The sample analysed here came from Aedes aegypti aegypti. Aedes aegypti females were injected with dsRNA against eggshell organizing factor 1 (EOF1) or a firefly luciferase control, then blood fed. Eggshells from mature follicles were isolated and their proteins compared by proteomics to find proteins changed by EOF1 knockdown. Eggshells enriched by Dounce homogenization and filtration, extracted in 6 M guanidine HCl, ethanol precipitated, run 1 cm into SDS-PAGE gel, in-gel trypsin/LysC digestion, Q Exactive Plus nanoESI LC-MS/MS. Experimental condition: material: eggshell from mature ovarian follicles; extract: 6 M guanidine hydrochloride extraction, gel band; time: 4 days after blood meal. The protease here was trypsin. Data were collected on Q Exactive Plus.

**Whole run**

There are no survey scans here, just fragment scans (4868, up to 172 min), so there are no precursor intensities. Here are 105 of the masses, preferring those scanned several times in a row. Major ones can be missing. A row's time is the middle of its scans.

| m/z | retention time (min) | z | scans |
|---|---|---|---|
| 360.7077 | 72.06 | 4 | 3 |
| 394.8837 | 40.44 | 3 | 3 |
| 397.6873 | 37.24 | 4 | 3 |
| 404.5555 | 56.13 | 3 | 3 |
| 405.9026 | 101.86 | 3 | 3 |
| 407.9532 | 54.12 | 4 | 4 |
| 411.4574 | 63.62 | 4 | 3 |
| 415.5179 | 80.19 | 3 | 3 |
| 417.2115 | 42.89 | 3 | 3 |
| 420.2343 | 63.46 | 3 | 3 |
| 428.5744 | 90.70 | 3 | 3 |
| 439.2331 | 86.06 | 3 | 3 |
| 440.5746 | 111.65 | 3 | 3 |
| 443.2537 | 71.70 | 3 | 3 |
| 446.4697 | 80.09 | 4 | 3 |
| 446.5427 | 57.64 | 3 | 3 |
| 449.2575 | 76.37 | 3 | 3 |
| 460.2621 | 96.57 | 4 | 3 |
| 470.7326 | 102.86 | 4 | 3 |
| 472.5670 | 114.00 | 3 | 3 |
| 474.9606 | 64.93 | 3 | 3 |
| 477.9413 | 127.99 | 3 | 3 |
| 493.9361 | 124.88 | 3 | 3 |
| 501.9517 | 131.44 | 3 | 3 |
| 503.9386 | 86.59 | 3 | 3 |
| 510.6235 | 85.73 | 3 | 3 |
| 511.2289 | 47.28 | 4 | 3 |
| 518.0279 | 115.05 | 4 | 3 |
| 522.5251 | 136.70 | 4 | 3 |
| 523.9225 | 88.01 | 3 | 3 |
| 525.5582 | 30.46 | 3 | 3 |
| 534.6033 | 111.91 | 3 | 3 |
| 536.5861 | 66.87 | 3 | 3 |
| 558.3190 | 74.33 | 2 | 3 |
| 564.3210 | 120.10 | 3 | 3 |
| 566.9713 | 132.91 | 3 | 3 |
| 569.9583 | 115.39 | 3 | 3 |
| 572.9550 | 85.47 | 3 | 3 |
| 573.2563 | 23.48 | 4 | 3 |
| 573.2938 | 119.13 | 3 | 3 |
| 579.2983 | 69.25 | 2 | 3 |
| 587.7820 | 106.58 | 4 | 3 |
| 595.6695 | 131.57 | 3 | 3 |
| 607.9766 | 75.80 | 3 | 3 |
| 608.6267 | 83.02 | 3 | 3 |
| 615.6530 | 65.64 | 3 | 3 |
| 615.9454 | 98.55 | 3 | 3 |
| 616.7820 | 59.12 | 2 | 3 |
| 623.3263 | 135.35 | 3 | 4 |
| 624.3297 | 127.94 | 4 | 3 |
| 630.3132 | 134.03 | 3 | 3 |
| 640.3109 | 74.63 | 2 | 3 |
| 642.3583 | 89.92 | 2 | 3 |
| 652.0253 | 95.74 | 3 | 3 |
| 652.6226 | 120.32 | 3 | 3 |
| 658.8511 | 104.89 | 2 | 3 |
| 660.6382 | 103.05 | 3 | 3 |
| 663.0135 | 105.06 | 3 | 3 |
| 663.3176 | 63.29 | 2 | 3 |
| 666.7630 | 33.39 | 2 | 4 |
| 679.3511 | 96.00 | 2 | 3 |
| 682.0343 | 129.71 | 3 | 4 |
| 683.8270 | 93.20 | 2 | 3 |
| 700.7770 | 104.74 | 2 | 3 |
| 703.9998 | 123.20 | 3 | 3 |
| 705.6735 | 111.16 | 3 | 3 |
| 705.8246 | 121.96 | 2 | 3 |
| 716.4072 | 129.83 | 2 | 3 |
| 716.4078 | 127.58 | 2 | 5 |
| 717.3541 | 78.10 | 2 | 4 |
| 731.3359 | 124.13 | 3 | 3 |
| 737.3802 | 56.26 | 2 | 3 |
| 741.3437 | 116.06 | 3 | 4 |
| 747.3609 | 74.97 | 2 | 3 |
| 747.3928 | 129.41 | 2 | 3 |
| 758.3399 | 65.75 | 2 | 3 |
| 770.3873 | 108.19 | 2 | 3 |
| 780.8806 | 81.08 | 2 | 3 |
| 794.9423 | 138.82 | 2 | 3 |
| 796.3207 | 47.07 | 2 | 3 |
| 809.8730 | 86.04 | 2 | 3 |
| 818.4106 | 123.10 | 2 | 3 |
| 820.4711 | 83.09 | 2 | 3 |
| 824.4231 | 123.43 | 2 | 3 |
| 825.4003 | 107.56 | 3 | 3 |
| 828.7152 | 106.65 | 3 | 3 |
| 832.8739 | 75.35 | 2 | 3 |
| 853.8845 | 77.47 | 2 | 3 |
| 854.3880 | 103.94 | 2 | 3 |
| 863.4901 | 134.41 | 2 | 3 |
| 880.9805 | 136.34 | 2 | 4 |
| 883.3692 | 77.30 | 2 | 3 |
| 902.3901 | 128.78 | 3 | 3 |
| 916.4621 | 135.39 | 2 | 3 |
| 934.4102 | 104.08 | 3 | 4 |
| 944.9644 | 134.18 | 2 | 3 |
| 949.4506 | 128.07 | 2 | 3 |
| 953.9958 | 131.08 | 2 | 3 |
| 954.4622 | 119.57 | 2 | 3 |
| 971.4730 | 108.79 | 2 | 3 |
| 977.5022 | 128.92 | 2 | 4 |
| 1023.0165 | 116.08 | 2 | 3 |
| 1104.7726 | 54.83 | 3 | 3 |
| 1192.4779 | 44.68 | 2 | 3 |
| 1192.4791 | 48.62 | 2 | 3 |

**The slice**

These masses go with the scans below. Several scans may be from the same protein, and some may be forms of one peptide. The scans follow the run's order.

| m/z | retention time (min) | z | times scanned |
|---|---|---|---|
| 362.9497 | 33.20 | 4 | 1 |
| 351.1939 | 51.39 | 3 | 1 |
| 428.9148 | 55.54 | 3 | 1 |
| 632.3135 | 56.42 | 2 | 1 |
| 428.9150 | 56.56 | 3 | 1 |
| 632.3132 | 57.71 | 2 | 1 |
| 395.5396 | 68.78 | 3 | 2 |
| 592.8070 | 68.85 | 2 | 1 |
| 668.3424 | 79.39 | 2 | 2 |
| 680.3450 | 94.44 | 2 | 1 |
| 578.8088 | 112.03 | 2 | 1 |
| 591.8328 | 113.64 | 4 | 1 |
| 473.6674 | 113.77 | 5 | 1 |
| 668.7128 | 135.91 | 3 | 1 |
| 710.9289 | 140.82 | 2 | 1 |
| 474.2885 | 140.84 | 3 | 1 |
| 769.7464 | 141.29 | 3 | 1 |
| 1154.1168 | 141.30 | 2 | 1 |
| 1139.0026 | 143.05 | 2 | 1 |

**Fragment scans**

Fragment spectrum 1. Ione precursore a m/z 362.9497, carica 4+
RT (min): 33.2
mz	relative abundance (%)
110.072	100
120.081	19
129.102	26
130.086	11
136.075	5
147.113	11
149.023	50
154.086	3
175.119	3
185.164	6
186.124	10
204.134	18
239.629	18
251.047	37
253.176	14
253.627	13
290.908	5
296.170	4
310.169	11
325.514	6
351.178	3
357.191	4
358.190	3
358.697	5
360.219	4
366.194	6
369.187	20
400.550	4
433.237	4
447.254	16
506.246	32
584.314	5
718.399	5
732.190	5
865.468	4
Interpretation: RPDHLVFHSGVGK
Conf.: 99%
Annotated peaks: 147.113: y1, 204.134: y2, 360.219: y4, 447.254: y5, 584.314: y6, 366.194: y7++, 369.187: b3, 506.246: b4, 253.627: b4++, 310.169: b5++, 718.399: b6, 865.468: b7, 433.237: b7++, 129.102: y1-H2O, 130.086: y1-NH3, 186.124: y2-H2O, 357.191: y7-H2O++, 351.178: b3-H2O, 358.697: p-NH3++++, 110.072: immonium H, 120.081: immonium F

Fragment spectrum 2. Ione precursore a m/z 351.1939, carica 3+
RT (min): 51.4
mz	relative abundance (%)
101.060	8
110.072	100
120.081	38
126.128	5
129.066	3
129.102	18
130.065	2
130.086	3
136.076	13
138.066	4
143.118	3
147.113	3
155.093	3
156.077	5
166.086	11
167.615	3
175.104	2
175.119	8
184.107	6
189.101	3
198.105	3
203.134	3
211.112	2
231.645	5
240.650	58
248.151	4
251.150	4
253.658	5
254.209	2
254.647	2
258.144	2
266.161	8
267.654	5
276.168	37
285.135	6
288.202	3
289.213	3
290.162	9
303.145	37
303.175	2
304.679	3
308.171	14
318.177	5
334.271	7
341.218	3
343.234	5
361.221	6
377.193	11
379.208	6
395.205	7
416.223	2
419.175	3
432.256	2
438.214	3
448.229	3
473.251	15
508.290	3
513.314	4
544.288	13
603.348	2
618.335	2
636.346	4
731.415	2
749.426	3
Interpretation: HKELAGIHF
Conf.: 99%
Annotated peaks: 166.086: y1, 303.145: y2, 473.251: y4, 544.288: y5, 266.161: b2, 395.205: b3, 198.105: b3++, 508.290: b4, 254.647: b4++, 636.346: b6, 749.426: b7, 285.135: y2-H2O, 248.151: b2-H2O, 377.193: b3-H2O, 189.101: b3-H2O++, 618.335: b6-H2O, 731.415: b7-H2O, 129.066: int. AG, 251.150: int. IH, 258.144: int. KE, 308.171: int. GIH, 379.208: int. AGIH, 110.072: immonium H, 120.081: immonium F

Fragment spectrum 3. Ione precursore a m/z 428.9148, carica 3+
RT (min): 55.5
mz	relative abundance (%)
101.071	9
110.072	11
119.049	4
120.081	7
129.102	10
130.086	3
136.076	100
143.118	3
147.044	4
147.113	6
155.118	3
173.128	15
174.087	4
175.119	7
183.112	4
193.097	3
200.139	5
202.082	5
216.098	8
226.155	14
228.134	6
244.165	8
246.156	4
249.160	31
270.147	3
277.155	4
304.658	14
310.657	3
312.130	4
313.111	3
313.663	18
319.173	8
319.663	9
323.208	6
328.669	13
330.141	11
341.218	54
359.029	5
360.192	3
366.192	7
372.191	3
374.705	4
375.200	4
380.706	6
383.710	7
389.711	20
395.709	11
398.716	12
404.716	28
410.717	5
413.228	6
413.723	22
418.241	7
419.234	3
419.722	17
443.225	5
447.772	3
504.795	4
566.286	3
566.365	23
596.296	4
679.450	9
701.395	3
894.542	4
Interpretation: YLNSQLPKPPK
Conf.: 99%
Annotated peaks: 147.113: y1, 244.165: y2, 341.218: y3, 566.365: y5, 679.450: y6, 894.542: y8, 447.772: y8++, 504.795: y9++, 277.155: b2, 129.102: y1-H2O, 130.086: y1-NH3, 226.155: y2-H2O, 323.208: y3-H2O, 249.160: a2, 312.130: int. NSQ-H2O, 330.141: int. NSQ, 443.225: int. LNSQ, 101.071: immonium Q, 136.076: immonium Y

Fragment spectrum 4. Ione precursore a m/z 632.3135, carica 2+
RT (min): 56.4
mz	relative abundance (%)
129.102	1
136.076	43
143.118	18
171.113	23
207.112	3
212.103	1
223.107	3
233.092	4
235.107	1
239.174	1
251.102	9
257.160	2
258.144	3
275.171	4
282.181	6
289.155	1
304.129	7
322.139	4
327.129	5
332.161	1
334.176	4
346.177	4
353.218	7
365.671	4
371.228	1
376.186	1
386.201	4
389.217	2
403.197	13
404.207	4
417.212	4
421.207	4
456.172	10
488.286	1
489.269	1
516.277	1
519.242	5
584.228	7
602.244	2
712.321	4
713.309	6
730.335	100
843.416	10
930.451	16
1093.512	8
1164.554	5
Interpretation: VAYSIPNDEQK
Conf.: 99%
Annotated peaks: 275.171: y2, 519.242: y4, 730.335: y6, 365.671: y6++, 843.416: y7, 930.451: y8, 1093.512: y9, 1164.554: y10, 171.113: b2, 334.176: b3, 421.207: b4, 129.102: y1-H2O, 257.160: y2-H2O, 258.144: y2-NH3, 386.201: y3-H2O, 712.321: y6-H2O, 713.309: y6-NH3, 403.197: b4-H2O, 516.277: b5-H2O, 143.118: a2, 207.112: int. AY-CO, 212.103: int. PN, 223.107: int. YS-CO, 233.092: int. YS-H2O, 235.107: int. AY, 251.102: int. YS, 304.129: int. AYS-H2O, 322.139: int. AYS, 327.129: int. PND, 456.172: int. PNDE, 584.228: int. PNDEQ, 136.076: immonium Y

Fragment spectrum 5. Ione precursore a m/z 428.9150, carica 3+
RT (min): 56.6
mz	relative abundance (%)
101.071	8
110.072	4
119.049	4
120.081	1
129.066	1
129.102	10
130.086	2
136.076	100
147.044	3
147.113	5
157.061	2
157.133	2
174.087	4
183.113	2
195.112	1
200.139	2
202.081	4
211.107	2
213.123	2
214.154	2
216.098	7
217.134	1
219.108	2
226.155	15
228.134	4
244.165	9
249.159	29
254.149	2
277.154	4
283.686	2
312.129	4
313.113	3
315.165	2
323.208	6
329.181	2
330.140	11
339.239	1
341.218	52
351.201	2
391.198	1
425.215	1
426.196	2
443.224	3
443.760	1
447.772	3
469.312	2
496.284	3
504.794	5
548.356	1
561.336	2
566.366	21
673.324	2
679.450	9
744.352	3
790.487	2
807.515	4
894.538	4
The same precursor as scan 3. The peaks in common include scan 3's y1, y2, y3, y5, y6, y8, y8++ and y9++.
Interpretation: YLNSQLPKPPK
Conf.: 99%
Annotated peaks: 147.113: y1, 244.165: y2, 341.218: y3, 469.312: y4, 566.366: y5, 283.686: y5++, 679.450: y6, 807.515: y7, 894.538: y8, 447.772: y8++, 504.794: y9++, 561.336: y10++, 277.154: b2, 391.198: b3, 129.102: y1-H2O, 130.086: y1-NH3, 226.155: y2-H2O, 323.208: y3-H2O, 790.487: y7-NH3, 496.284: y9-NH3++, 249.159: a2, 174.087: int. NS-CO, 195.112: int. PP, 200.139: int. LN-CO, 202.081: int. NS, 216.098: int. SQ, 228.134: int. LN, 312.129: int. NSQ-H2O, 315.165: int. LNS, 329.181: int. SQL, 330.140: int. NSQ, 339.239: int. LPK, 443.224: int. LNSQ, 101.071: immonium Q, 136.076: immonium Y

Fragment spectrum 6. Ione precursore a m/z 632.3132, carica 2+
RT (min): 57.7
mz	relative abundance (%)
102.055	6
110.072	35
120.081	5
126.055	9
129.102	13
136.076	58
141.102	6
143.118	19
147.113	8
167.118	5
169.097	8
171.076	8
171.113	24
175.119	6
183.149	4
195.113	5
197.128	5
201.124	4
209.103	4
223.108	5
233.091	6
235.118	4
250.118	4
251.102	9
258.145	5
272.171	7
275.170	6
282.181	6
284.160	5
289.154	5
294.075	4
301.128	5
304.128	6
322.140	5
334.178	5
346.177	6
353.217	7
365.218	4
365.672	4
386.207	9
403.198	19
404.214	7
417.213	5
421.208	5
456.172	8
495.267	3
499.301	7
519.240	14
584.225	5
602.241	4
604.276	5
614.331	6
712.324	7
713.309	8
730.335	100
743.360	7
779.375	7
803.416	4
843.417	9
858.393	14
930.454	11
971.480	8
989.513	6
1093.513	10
Same precursor as scan 4. Recurring here: that scan's b4, y2, y4, y6, y6++, y7, y8 and y9.
Interpretation: VAYSIPNDEQK
Conf.: 99%
Annotated peaks: 147.113: y1, 275.170: y2, 404.214: y3, 519.240: y4, 730.335: y6, 365.672: y6++, 843.417: y7, 930.454: y8, 1093.513: y9, 171.113: b2, 334.178: b3, 421.208: b4, 129.102: y1-H2O, 258.145: y2-NH3, 386.207: y3-H2O, 712.324: y6-H2O, 713.309: y6-NH3, 403.198: b4-H2O, 143.118: a2, 201.124: int. SI, 223.108: int. YS-CO, 233.091: int. YS-H2O, 251.102: int. YS, 304.128: int. AYS-H2O, 322.140: int. AYS, 456.172: int. PNDE, 102.055: immonium E, 136.076: immonium Y

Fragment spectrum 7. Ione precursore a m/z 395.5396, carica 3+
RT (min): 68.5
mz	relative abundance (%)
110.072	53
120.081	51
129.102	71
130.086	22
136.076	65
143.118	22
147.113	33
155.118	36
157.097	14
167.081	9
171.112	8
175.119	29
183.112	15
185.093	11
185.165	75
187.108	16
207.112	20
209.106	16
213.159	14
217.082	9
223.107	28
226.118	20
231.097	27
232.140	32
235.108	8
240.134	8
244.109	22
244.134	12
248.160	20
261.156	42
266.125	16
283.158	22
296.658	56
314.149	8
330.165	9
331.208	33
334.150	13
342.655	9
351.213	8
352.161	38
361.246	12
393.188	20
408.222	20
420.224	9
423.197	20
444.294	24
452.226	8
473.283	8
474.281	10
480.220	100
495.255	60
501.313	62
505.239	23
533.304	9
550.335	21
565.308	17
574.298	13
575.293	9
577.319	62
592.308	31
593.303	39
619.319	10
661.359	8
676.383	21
Interpretation: DVHAGLPSFNK
Conf.: 99%
Annotated peaks: 147.113: y1, 261.156: y2, 408.222: y3, 495.255: y4, 592.308: y5, 296.658: y5++, 352.161: b3, 423.197: b4, 480.220: b5, 593.303: b6, 129.102: y1-H2O, 130.086: y1-NH3, 574.298: y5-H2O, 334.150: b3-H2O, 575.293: b6-H2O, 187.108: a2, 452.226: a5, 565.308: a6, 266.125: int. HAG, 110.072: immonium H, 120.081: immonium F

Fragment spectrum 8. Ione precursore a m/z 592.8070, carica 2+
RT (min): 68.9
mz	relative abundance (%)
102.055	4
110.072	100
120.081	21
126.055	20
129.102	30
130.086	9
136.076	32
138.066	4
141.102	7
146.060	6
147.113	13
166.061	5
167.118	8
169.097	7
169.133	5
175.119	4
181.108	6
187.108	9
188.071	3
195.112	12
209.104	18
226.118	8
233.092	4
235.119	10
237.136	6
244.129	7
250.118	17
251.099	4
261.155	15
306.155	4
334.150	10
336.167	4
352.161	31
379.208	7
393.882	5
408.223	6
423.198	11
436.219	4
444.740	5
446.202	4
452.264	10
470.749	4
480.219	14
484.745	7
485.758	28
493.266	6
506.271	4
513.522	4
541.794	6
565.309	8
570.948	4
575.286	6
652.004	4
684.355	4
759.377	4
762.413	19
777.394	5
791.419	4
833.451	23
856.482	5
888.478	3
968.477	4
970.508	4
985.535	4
The same neutral mass as scan 7, at another charge and at about the same time. The peaks in common include that scan's b3, b4, b5, y1, y2 and y3.
Interpretation: DVHAGLPSFNK
Conf.: 99%
Annotated peaks: 147.113: y1, 261.155: y2, 408.223: y3, 762.413: y7, 833.451: y8, 970.508: y9, 485.758: y9++, 352.161: b3, 423.198: b4, 480.219: b5, 777.394: b8, 129.102: y1-H2O, 130.086: y1-NH3, 244.129: y2-NH3, 334.150: b3-H2O, 759.377: b8-H2O, 187.108: a2, 181.108: int. HA-CO, 209.104: int. HA, 237.136: int. VH, 379.208: int. HAGL, 446.202: int. PSFN, 110.072: immonium H, 120.081: immonium F

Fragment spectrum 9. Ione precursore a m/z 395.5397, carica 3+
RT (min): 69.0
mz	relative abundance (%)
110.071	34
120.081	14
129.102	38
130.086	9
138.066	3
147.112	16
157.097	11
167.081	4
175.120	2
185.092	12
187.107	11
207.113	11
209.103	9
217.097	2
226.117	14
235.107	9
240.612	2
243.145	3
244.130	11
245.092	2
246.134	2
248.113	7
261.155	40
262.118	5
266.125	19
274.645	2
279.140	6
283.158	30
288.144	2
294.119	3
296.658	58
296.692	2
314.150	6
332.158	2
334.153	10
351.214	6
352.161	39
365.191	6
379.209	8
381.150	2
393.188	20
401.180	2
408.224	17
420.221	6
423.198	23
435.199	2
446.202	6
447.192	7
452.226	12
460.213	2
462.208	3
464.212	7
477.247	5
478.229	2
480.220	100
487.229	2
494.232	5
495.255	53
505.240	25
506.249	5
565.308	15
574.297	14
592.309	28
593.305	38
The same precursor as scan 7. Shared peaks include scan 7's b5, b6, y1, y2, y3, y4, y5 and y5++.
Interpretation: DVHAGLPSFNK
Conf.: 99%
Annotated peaks: 147.112: y1, 261.155: y2, 408.224: y3, 495.255: y4, 592.309: y5, 296.658: y5++, 352.161: b3, 423.198: b4, 480.220: b5, 240.612: b5++, 593.305: b6, 129.102: y1-H2O, 130.086: y1-NH3, 243.145: y2-H2O, 244.130: y2-NH3, 477.247: y4-H2O, 478.229: y4-NH3, 574.297: y5-H2O, 288.144: y5-NH3++, 334.153: b3-H2O, 462.208: b5-H2O, 187.107: a2, 452.226: a5, 565.308: a6, 157.097: int. PS-CO, 167.081: int. PS-H2O, 185.092: int. PS, 207.113: int. SF-CO, 209.103: int. HA, 217.097: int. SF-H2O, 235.107: int. SF, 262.118: int. FN, 266.125: int. HAG, 314.150: int. PSF-H2O, 332.158: int. PSF, 365.191: int. VHAG, 379.209: int. HAGL, 446.202: int. PSFN, 110.071: immonium H, 120.081: immonium F

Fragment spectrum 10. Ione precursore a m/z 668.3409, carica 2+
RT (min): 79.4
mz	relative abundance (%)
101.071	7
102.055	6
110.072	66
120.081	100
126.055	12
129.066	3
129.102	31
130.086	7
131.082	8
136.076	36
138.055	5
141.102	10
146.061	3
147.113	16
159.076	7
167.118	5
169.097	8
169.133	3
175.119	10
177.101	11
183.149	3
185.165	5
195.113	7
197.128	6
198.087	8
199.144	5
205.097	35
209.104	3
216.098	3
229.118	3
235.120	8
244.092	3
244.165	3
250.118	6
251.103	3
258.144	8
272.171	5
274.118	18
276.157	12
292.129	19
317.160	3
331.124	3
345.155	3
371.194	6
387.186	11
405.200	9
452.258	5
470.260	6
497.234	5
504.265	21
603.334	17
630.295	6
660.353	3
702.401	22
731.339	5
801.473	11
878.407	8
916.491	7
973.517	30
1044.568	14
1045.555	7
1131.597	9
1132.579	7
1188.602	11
Interpretation: FGSAGDVVVVEEK
Conf.: 99%
Annotated peaks: 147.113: y1, 276.157: y2, 405.200: y3, 504.265: y4, 603.334: y5, 702.401: y6, 801.473: y7, 916.491: y8, 973.517: y9, 1044.568: y10, 1131.597: y11, 1188.602: y12, 205.097: b2, 292.129: b3, 129.102: y1-H2O, 130.086: y1-NH3, 258.144: y2-H2O, 387.186: y3-H2O, 274.118: b3-H2O, 345.155: b4-H2O, 177.101: a2, 101.071: int. AG-CO, 129.066: int. AG, 131.082: int. SA-CO, 159.076: int. SA, 198.087: int. GSA-H2O, 199.144: int. VV, 216.098: int. GSA, 229.118: int. VE, 244.092: int. AGD, 331.124: int. SAGD, 371.194: int. GDVV, 102.055: immonium E, 120.081: immonium F

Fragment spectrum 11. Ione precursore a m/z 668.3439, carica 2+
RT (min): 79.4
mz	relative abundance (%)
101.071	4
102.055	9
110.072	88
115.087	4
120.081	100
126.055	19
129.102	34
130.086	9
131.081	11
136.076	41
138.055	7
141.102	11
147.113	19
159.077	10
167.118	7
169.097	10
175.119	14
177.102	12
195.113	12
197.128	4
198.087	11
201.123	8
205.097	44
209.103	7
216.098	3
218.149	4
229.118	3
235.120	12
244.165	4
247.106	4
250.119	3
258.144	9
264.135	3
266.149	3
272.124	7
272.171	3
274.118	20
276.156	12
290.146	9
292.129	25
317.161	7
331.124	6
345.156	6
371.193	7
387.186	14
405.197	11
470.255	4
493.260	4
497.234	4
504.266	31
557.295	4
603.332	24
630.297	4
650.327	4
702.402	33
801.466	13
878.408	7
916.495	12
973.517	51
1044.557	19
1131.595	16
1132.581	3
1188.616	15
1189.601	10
Same precursor as scan 10 and at about the same time. Recurring here: scan 10's y5, y6, y7, y8, y9, y10, y11 and y12.
Interpretation: FGSAGDVVVVEEK
Conf.: 99%
Annotated peaks: 147.113: y1, 276.156: y2, 405.197: y3, 504.266: y4, 603.332: y5, 702.402: y6, 801.466: y7, 916.495: y8, 973.517: y9, 1044.557: y10, 1131.595: y11, 1188.616: y12, 205.097: b2, 292.129: b3, 129.102: y1-H2O, 130.086: y1-NH3, 258.144: y2-H2O, 387.186: y3-H2O, 557.295: y11-H2O++, 274.118: b3-H2O, 345.156: b4-H2O, 177.102: a2, 264.135: a3, 131.081: int. SA-CO, 159.077: int. SA, 198.087: int. GSA-H2O, 201.123: int. VE-CO, 216.098: int. GSA, 229.118: int. VE, 272.124: int. GDV, 331.124: int. SAGD, 371.193: int. GDVV, 102.055: immonium E, 120.081: immonium F

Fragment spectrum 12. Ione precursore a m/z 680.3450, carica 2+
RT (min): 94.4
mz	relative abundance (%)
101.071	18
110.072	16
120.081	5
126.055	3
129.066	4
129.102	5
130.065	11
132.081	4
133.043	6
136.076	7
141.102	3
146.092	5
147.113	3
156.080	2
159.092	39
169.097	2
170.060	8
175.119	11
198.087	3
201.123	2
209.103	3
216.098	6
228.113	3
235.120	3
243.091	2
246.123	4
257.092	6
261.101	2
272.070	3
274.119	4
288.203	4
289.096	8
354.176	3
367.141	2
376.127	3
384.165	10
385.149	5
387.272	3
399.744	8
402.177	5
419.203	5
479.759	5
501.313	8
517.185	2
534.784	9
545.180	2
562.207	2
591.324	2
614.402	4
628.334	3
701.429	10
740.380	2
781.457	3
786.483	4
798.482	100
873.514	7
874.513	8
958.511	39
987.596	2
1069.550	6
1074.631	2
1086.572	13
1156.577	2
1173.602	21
Interpretation: WSQC(+57.02)PSLNVIR
Conf.: 99%
Annotated peaks: 175.119: y1, 288.203: y2, 387.272: y3, 501.313: y4, 614.402: y5, 701.429: y6, 798.482: y7, 399.744: y7++, 958.511: y8, 479.759: y8++, 1086.572: y9, 1173.602: y10, 274.119: b2, 402.177: b3, 562.207: b4, 781.457: y7-NH3, 1069.550: y9-NH3, 534.784: y9-H2O++, 1156.577: y10-NH3, 384.165: b3-H2O, 385.149: b3-NH3, 545.180: b4-NH3, 246.123: a2, 198.087: int. SQ-H2O, 201.123: int. SL, 216.098: int. SQ, 261.101: int. QC(+57.02)-CO, 289.096: int. QC(+57.02), 376.127: int. SQC(+57.02), 101.071: immonium Q, 133.043: immonium C(cam), 159.092: immonium W

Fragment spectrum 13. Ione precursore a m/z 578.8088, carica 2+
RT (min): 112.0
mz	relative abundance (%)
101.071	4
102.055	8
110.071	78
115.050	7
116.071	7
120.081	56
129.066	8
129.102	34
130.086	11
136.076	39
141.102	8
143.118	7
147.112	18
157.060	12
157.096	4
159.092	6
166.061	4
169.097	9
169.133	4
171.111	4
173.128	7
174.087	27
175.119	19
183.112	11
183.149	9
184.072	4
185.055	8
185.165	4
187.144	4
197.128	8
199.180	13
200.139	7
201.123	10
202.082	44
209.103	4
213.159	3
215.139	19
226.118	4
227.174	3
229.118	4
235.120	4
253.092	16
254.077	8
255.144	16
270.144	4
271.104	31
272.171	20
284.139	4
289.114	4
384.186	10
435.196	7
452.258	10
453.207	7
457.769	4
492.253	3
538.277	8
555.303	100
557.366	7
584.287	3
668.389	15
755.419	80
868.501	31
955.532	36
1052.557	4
Interpretation: NSSISIPWPR
Conf.: 99%
Annotated peaks: 175.119: y1, 272.171: y2, 555.303: y4, 668.389: y5, 755.419: y6, 868.501: y7, 955.532: y8, 202.082: b2, 289.114: b3, 255.144: y2-NH3, 538.277: y4-NH3, 184.072: b2-H2O, 185.055: b2-NH3, 271.104: b3-H2O, 384.186: b4-H2O, 174.087: a2, 173.128: int. SI-CO, 183.112: int. SI-H2O, 201.123: int. SI, 284.139: int. PW, 159.092: immonium W

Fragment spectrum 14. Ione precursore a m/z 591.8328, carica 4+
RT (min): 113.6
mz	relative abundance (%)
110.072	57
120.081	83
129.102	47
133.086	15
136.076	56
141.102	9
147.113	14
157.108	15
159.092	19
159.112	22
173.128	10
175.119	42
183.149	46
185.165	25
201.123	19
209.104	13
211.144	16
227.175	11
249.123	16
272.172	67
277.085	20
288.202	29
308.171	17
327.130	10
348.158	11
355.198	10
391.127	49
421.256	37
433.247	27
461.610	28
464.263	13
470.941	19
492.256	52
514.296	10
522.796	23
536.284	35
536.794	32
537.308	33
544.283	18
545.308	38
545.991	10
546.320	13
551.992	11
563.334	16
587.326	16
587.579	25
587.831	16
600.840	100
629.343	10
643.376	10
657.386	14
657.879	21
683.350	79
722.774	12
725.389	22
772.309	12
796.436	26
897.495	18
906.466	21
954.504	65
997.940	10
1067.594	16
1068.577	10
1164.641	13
Interpretation: RPPRPHSPFKPLGTLFDFVR
Conf.: 99%
Annotated peaks: 175.119: y1, 421.256: y3, 536.284: y4, 683.350: y5, 796.436: y6, 954.504: y8, 1067.594: y9, 1164.641: y10, 536.794: b9++, 600.840: b10++, 433.247: b11+++, 470.941: b12+++, 157.108: y1-H2O, 587.326: p-H2O++++, 587.579: p-NH3++++, 183.149: int. PL-CO, 211.144: int. PL, 110.072: immonium H, 120.081: immonium F, 587.831: p-NH3++++ iso1

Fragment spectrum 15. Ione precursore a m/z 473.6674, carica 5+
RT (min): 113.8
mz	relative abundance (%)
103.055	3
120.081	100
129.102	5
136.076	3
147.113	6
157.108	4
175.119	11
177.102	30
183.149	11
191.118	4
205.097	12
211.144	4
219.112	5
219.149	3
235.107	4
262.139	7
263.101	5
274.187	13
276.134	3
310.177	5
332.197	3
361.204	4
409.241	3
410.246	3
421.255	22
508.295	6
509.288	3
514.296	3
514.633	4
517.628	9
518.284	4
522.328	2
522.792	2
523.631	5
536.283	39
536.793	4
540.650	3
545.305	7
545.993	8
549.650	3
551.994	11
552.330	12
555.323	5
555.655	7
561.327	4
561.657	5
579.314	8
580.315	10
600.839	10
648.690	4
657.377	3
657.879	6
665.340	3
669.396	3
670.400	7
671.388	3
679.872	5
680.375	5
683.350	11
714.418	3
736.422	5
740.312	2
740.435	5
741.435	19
Same neutral mass as scan 14, in a different charge state and at about the same time. Recurring here: scan 14's b9++, b10++, y1, y3, y4 and y5.
Interpretation: RPPRPHSPFKPLGTLFDFVR
Conf.: 90%
Annotated peaks: 175.119: y1, 274.187: y2, 421.255: y3, 536.283: y4, 683.350: y5, 536.793: b9++, 600.839: b10++, 523.631: b14+++, 561.327: b15+++, 648.690: b17+++, 157.108: y1-H2O, 665.340: y5-H2O, 183.149: int. PL-CO, 211.144: int. PL, 235.107: int. FD-CO, 263.101: int. FD, 120.081: immonium F, 561.657: b15+++ iso1

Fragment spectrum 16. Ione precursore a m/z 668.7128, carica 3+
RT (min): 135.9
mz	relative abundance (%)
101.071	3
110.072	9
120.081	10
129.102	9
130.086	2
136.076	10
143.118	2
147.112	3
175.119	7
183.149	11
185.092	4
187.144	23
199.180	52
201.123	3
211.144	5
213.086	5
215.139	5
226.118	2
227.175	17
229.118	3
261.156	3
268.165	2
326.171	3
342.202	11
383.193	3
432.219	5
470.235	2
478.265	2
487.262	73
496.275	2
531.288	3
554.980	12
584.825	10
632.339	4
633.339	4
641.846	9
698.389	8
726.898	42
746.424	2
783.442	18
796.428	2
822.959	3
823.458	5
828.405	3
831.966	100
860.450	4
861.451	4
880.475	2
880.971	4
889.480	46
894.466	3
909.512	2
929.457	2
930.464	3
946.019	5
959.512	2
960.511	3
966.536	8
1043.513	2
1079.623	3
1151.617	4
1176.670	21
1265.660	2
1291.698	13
Interpretation: IIDPLGLNPLISRDPQSR
Conf.: 99%
Annotated peaks: 175.119: y1, 487.262: y4, 584.825: y10++, 641.846: y11++, 698.389: y12++, 726.898: y13++, 783.442: y14++, 831.966: y15++, 554.980: y15+++, 889.480: y16++, 946.019: y17++, 227.175: b2, 342.202: b3, 470.235: y4-NH3, 1151.617: y10-NH3, 1265.660: y11-NH3, 633.339: y11-NH3++, 822.959: y15-H2O++, 823.458: y15-NH3++, 880.475: y16-H2O++, 880.971: y16-NH3++, 199.180: a2, 183.149: int. PL-CO, 185.092: int. DP-CO, 201.123: int. IS, 211.144: int. PL, 213.086: int. DP, 226.118: int. PQ, 229.118: int. ID, 268.165: int. PLG, 326.171: int. IDP, 383.193: int. DPLG, 101.071: immonium Q

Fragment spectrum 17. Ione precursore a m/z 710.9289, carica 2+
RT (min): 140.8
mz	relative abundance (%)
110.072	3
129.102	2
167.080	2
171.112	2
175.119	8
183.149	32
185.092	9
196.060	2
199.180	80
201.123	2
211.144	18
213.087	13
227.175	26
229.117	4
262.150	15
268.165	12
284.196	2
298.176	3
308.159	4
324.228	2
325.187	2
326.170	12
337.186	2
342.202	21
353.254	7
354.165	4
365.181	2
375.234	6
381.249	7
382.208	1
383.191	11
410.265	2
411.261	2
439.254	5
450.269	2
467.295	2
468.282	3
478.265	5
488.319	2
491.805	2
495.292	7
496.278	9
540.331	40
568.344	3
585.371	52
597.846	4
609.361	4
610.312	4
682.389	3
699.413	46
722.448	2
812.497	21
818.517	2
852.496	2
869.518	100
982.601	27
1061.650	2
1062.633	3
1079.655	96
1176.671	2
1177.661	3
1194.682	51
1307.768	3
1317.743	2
Against scan 16, this peptide measures about 583.27 Da lighter. The peaks in common include scan 16's b2, b3 and y1. Moved by the same mass, divided by the ion's charge: that scan's y14++ to 491.805 (y9++ here), y15++ to 540.331 (y10++ here), y16++ to 597.846 (y11++ here).
Interpretation: IIDPLGLNPLISR
Conf.: 99%
Annotated peaks: 175.119: y1, 262.150: y2, 375.234: y3, 488.319: y4, 585.371: y5, 699.413: y6, 812.497: y7, 869.518: y8, 982.601: y9, 491.805: y9++, 1079.655: y10, 540.331: y10++, 1194.682: y11, 597.846: y11++, 1307.768: y12, 227.175: b2, 342.202: b3, 439.254: b4, 609.361: b6, 722.448: b7, 568.344: y5-NH3, 682.389: y6-NH3, 852.496: y8-NH3, 1061.650: y10-H2O, 1062.633: y10-NH3, 1176.671: y11-H2O, 1177.661: y11-NH3, 199.180: a2, 411.261: a4, 171.112: int. LG, 183.149: int. PL-CO, 185.092: int. DP-CO, 201.123: int. IS, 211.144: int. PL, 213.087: int. DP, 229.117: int. ID, 268.165: int. PLG, 284.196: int. LGL, 324.228: int. PLI, 325.187: int. LNP, 326.170: int. IDP, 381.249: int. PLGL, 382.208: int. GLNP, 383.191: int. DPLG, 495.292: int. PLGLN

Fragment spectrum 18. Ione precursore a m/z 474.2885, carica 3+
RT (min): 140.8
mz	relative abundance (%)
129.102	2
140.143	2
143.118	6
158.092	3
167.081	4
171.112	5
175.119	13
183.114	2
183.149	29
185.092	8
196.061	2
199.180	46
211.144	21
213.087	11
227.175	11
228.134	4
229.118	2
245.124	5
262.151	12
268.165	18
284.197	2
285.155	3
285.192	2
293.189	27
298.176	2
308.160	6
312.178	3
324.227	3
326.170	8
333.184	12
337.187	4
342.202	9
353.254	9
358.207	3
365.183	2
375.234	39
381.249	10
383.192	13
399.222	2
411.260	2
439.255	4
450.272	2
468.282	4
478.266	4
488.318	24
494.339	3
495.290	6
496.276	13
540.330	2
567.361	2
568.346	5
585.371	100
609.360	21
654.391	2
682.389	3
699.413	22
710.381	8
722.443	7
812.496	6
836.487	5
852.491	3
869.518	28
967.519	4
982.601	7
The same neutral mass as scan 17, at another charge and at about the same time. The peaks in common include scan 17's y3, y4, y5, y6, y7, y8, y9 and y10++.
Interpretation: IIDPLGLNPLISR
Conf.: 99%
Annotated peaks: 175.119: y1, 262.151: y2, 375.234: y3, 488.318: y4, 585.371: y5, 293.189: y5++, 699.413: y6, 812.496: y7, 869.518: y8, 982.601: y9, 540.330: y10++, 654.391: y12++, 227.175: b2, 342.202: b3, 439.255: b4, 609.360: b6, 722.443: b7, 836.487: b8, 158.092: y1-NH3, 245.124: y2-NH3, 358.207: y3-NH3, 567.361: y5-H2O, 568.346: y5-NH3, 682.389: y6-NH3, 852.491: y8-NH3, 199.180: a2, 411.260: a4, 468.282: p-H2O+++, 143.118: int. LG-CO, 171.112: int. LG, 183.149: int. PL-CO, 185.092: int. DP-CO, 211.144: int. PL, 213.087: int. DP, 228.134: int. LN, 229.118: int. ID, 268.165: int. PLG, 284.197: int. LGL, 285.155: int. GLN, 324.227: int. PLI, 326.170: int. IDP, 381.249: int. PLGL, 383.192: int. DPLG, 495.290: int. PLGLN

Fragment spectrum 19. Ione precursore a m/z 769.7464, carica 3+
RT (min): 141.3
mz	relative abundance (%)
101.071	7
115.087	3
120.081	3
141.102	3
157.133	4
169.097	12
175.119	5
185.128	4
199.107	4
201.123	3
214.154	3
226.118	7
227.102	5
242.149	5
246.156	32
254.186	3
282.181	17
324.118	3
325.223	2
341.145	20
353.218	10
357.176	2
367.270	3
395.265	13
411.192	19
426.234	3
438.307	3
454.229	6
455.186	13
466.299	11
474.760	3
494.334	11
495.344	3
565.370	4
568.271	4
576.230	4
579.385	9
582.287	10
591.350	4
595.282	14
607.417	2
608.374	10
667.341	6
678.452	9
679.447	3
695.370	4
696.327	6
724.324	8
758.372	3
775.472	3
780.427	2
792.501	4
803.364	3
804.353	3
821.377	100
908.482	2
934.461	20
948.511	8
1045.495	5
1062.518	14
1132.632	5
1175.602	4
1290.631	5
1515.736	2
Interpretation: LAPAILVNPQDIQLPESFDAR
Conf.: 99%
Annotated peaks: 175.119: y1, 246.156: y2, 595.282: y5, 724.324: y6, 821.377: y7, 411.192: y7++, 934.461: y8, 1062.518: y9, 1175.602: y10, 1290.631: y11, 1515.736: y13, 758.372: y13++, 185.128: b2, 282.181: b3, 353.218: b4, 466.299: b5, 579.385: b6, 678.452: b7, 792.501: b8, 1132.632: b11, 803.364: y7-H2O, 804.353: y7-NH3, 1045.495: y9-NH3, 775.472: b8-NH3, 157.133: a2, 254.186: a3, 325.223: a4, 438.307: a5, 141.102: int. AP-CO, 169.097: int. AP, 199.107: int. PE-CO, 214.154: int. IQ-CO, 226.118: int. PQ, 227.102: int. PE, 242.149: int. IQ, 341.145: int. PQD, 357.176: int. QDI, 395.265: int. PAIL, 454.229: int. PQDI, 455.186: int. NPQD, 494.334: int. PAILV, 576.230: int. PESFD, 582.287: int. PQDIQ, 608.374: int. PAILVN, 695.370: int. PQDIQL, 101.071: immonium Q, 120.081: immonium F

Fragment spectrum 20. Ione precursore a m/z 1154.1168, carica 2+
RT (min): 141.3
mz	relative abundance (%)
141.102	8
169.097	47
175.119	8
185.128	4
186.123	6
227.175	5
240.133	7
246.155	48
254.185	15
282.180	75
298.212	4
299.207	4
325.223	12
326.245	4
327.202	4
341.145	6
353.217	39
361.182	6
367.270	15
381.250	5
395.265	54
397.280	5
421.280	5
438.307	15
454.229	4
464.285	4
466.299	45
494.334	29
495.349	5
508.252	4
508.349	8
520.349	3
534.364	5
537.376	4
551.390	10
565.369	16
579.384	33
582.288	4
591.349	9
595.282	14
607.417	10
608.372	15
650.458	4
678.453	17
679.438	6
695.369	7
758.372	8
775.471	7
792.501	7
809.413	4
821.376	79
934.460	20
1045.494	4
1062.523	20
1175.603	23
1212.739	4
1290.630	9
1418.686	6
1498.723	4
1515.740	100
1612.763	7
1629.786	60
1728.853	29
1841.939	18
Same neutral mass as scan 19, at another charge and at about the same time. Recurring here: scan 19's y5, y7, y8, y9, y10, y11, y13 and y13++.
Interpretation: LAPAILVNPQDIQLPESFDAR
Conf.: 99%
Annotated peaks: 175.119: y1, 246.155: y2, 361.182: y3, 508.252: y4, 595.282: y5, 821.376: y7, 934.460: y8, 1062.523: y9, 1175.603: y10, 1290.630: y11, 1418.686: y12, 1515.740: y13, 758.372: y13++, 1629.786: y14, 1728.853: y15, 1841.939: y16, 185.128: b2, 282.180: b3, 353.217: b4, 466.299: b5, 579.384: b6, 678.453: b7, 792.501: b8, 1045.494: y9-NH3, 1498.723: y13-NH3, 1612.763: y14-NH3, 775.471: b8-NH3, 254.185: a3, 325.223: a4, 438.307: a5, 551.390: a6, 650.458: a7, 141.102: int. AP-CO, 169.097: int. AP, 227.175: int. IL, 240.133: int. APA, 298.212: int. AIL, 326.245: int. ILV, 327.202: int. LVN, 341.145: int. PQD, 395.265: int. PAIL, 397.280: int. AILV, 454.229: int. PQDI, 494.334: int. PAILV, 582.288: int. PQDIQ, 608.372: int. PAILVN, 695.369: int. PQDIQL

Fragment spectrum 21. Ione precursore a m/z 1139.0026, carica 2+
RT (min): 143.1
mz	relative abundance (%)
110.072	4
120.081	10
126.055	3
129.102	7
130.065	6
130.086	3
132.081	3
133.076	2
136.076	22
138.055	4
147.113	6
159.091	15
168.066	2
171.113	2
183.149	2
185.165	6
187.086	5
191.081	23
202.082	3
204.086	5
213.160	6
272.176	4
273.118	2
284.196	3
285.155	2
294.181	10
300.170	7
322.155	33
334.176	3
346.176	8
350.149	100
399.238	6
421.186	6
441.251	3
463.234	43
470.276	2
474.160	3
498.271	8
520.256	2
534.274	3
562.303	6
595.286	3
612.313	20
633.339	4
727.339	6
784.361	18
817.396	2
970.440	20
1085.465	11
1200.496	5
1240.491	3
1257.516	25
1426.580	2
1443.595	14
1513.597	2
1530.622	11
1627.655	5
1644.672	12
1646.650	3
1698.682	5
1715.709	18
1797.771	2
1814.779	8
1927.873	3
Interpretation: YWLVANSWGDDWGDNGFFK
Conf.: 99%
Annotated peaks: 147.113: y1, 294.181: y2, 441.251: y3, 498.271: y4, 612.313: y5, 727.339: y6, 784.361: y7, 970.440: y8, 1085.465: y9, 1200.496: y10, 1257.516: y11, 1443.595: y12, 1530.622: y13, 1644.672: y14, 1715.709: y15, 1814.779: y16, 1927.873: y17, 350.149: b2, 463.234: b3, 562.303: b4, 633.339: b5, 129.102: y1-H2O, 130.086: y1-NH3, 595.286: y5-NH3, 1240.491: y11-NH3, 1426.580: y12-NH3, 1513.597: y13-NH3, 1627.655: y14-NH3, 1698.682: y15-NH3, 322.155: a2, 171.113: int. VA, 185.165: int. LV-CO, 202.082: int. NS, 213.160: int. LV, 272.176: int. WL-CO, 273.118: int. ANS, 284.196: int. LVA, 285.155: int. VAN, 300.170: int. WL, 399.238: int. WLV, 470.276: int. WLVA, 474.160: int. WGDD, 120.081: immonium F, 136.076: immonium Y, 159.091: immonium W

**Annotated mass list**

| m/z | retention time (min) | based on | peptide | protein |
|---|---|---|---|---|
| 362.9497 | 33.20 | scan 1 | RPDHLVFHSGVGK | Trifunctional purine biosynthetic protein adenosine-3 (A0A1S4FQZ2) |
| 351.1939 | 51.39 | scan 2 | HKELAGIHF | AAEL007599-PA (Q171L9) |
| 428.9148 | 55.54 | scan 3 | YLNSQLPKPPK | AAEL008280-PA (Q16Z89) |
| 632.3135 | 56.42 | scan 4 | VAYSIPNDEQK | AAEL007599-PA (Q171L9) |
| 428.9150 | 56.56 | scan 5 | YLNSQLPKPPK | AAEL008280-PA (Q16Z89) |
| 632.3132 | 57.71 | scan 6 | VAYSIPNDEQK | AAEL007599-PA (Q171L9) |
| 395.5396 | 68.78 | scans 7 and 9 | DVHAGLPSFNK | AAEL007599-PA (Q171L9) |
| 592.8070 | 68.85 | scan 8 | DVHAGLPSFNK | AAEL007599-PA (Q171L9) |
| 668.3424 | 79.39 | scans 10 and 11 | FGSAGDVVVVEEK | Trifunctional purine biosynthetic protein adenosine-3 (A0A1S4FQZ2) |
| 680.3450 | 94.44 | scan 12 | WSQC(+57.02)PSLNVIR | AAEL007599-PA (Q171L9) |
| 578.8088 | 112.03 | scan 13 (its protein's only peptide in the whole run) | NSSISIPWPR | AAEL010245-PC (J9HZE1) (rests on one peptide) |
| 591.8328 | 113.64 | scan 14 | RPPRPHSPFKPLGTLFDFVR | AAEL008280-PA (Q16Z89) |
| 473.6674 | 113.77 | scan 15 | RPPRPHSPFKPLGTLFDFVR | AAEL008280-PA (Q16Z89) |
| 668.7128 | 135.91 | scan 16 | IIDPLGLNPLISRDPQSR | AAEL008280-PA (Q16Z89) |
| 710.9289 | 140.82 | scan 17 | IIDPLGLNPLISR | AAEL008280-PA (Q16Z89) |
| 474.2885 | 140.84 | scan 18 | IIDPLGLNPLISR | AAEL008280-PA (Q16Z89) |
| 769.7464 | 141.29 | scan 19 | LAPAILVNPQDIQLPESFDAR | AAEL007599-PA (Q171L9) |
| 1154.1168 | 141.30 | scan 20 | LAPAILVNPQDIQLPESFDAR | AAEL007599-PA (Q171L9) |
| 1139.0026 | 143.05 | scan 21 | YWLVANSWGDDWGDNGFFK | AAEL007599-PA (Q171L9) |

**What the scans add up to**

- Scans 1, 10 and 11: 2 peptides of Trifunctional purine biosynthetic protein adenosine-3 (AaeL_AAEL010640, A0A1S4FQZ2). These scans cover residues 184-196 and 367-379 of its 1372 residues.
- Scans 2, 4, 6, 7, 8, 9, 12, 19, 20 and 21: 6 peptides of AAEL007599-PA (AaeL_AAEL007599, Q171L9). These scans cover residues 74-94, 97-107, 227-237, 292-310 and 323-342 of its 342 residues.
- Scans 3, 5, 14, 15, 16, 17 and 18: 4 peptides of AAEL008280-PA (AaeL_AAEL008280, Q16Z89). These scans cover residues 151-161, 210-229 and 242-259 of its 302 residues.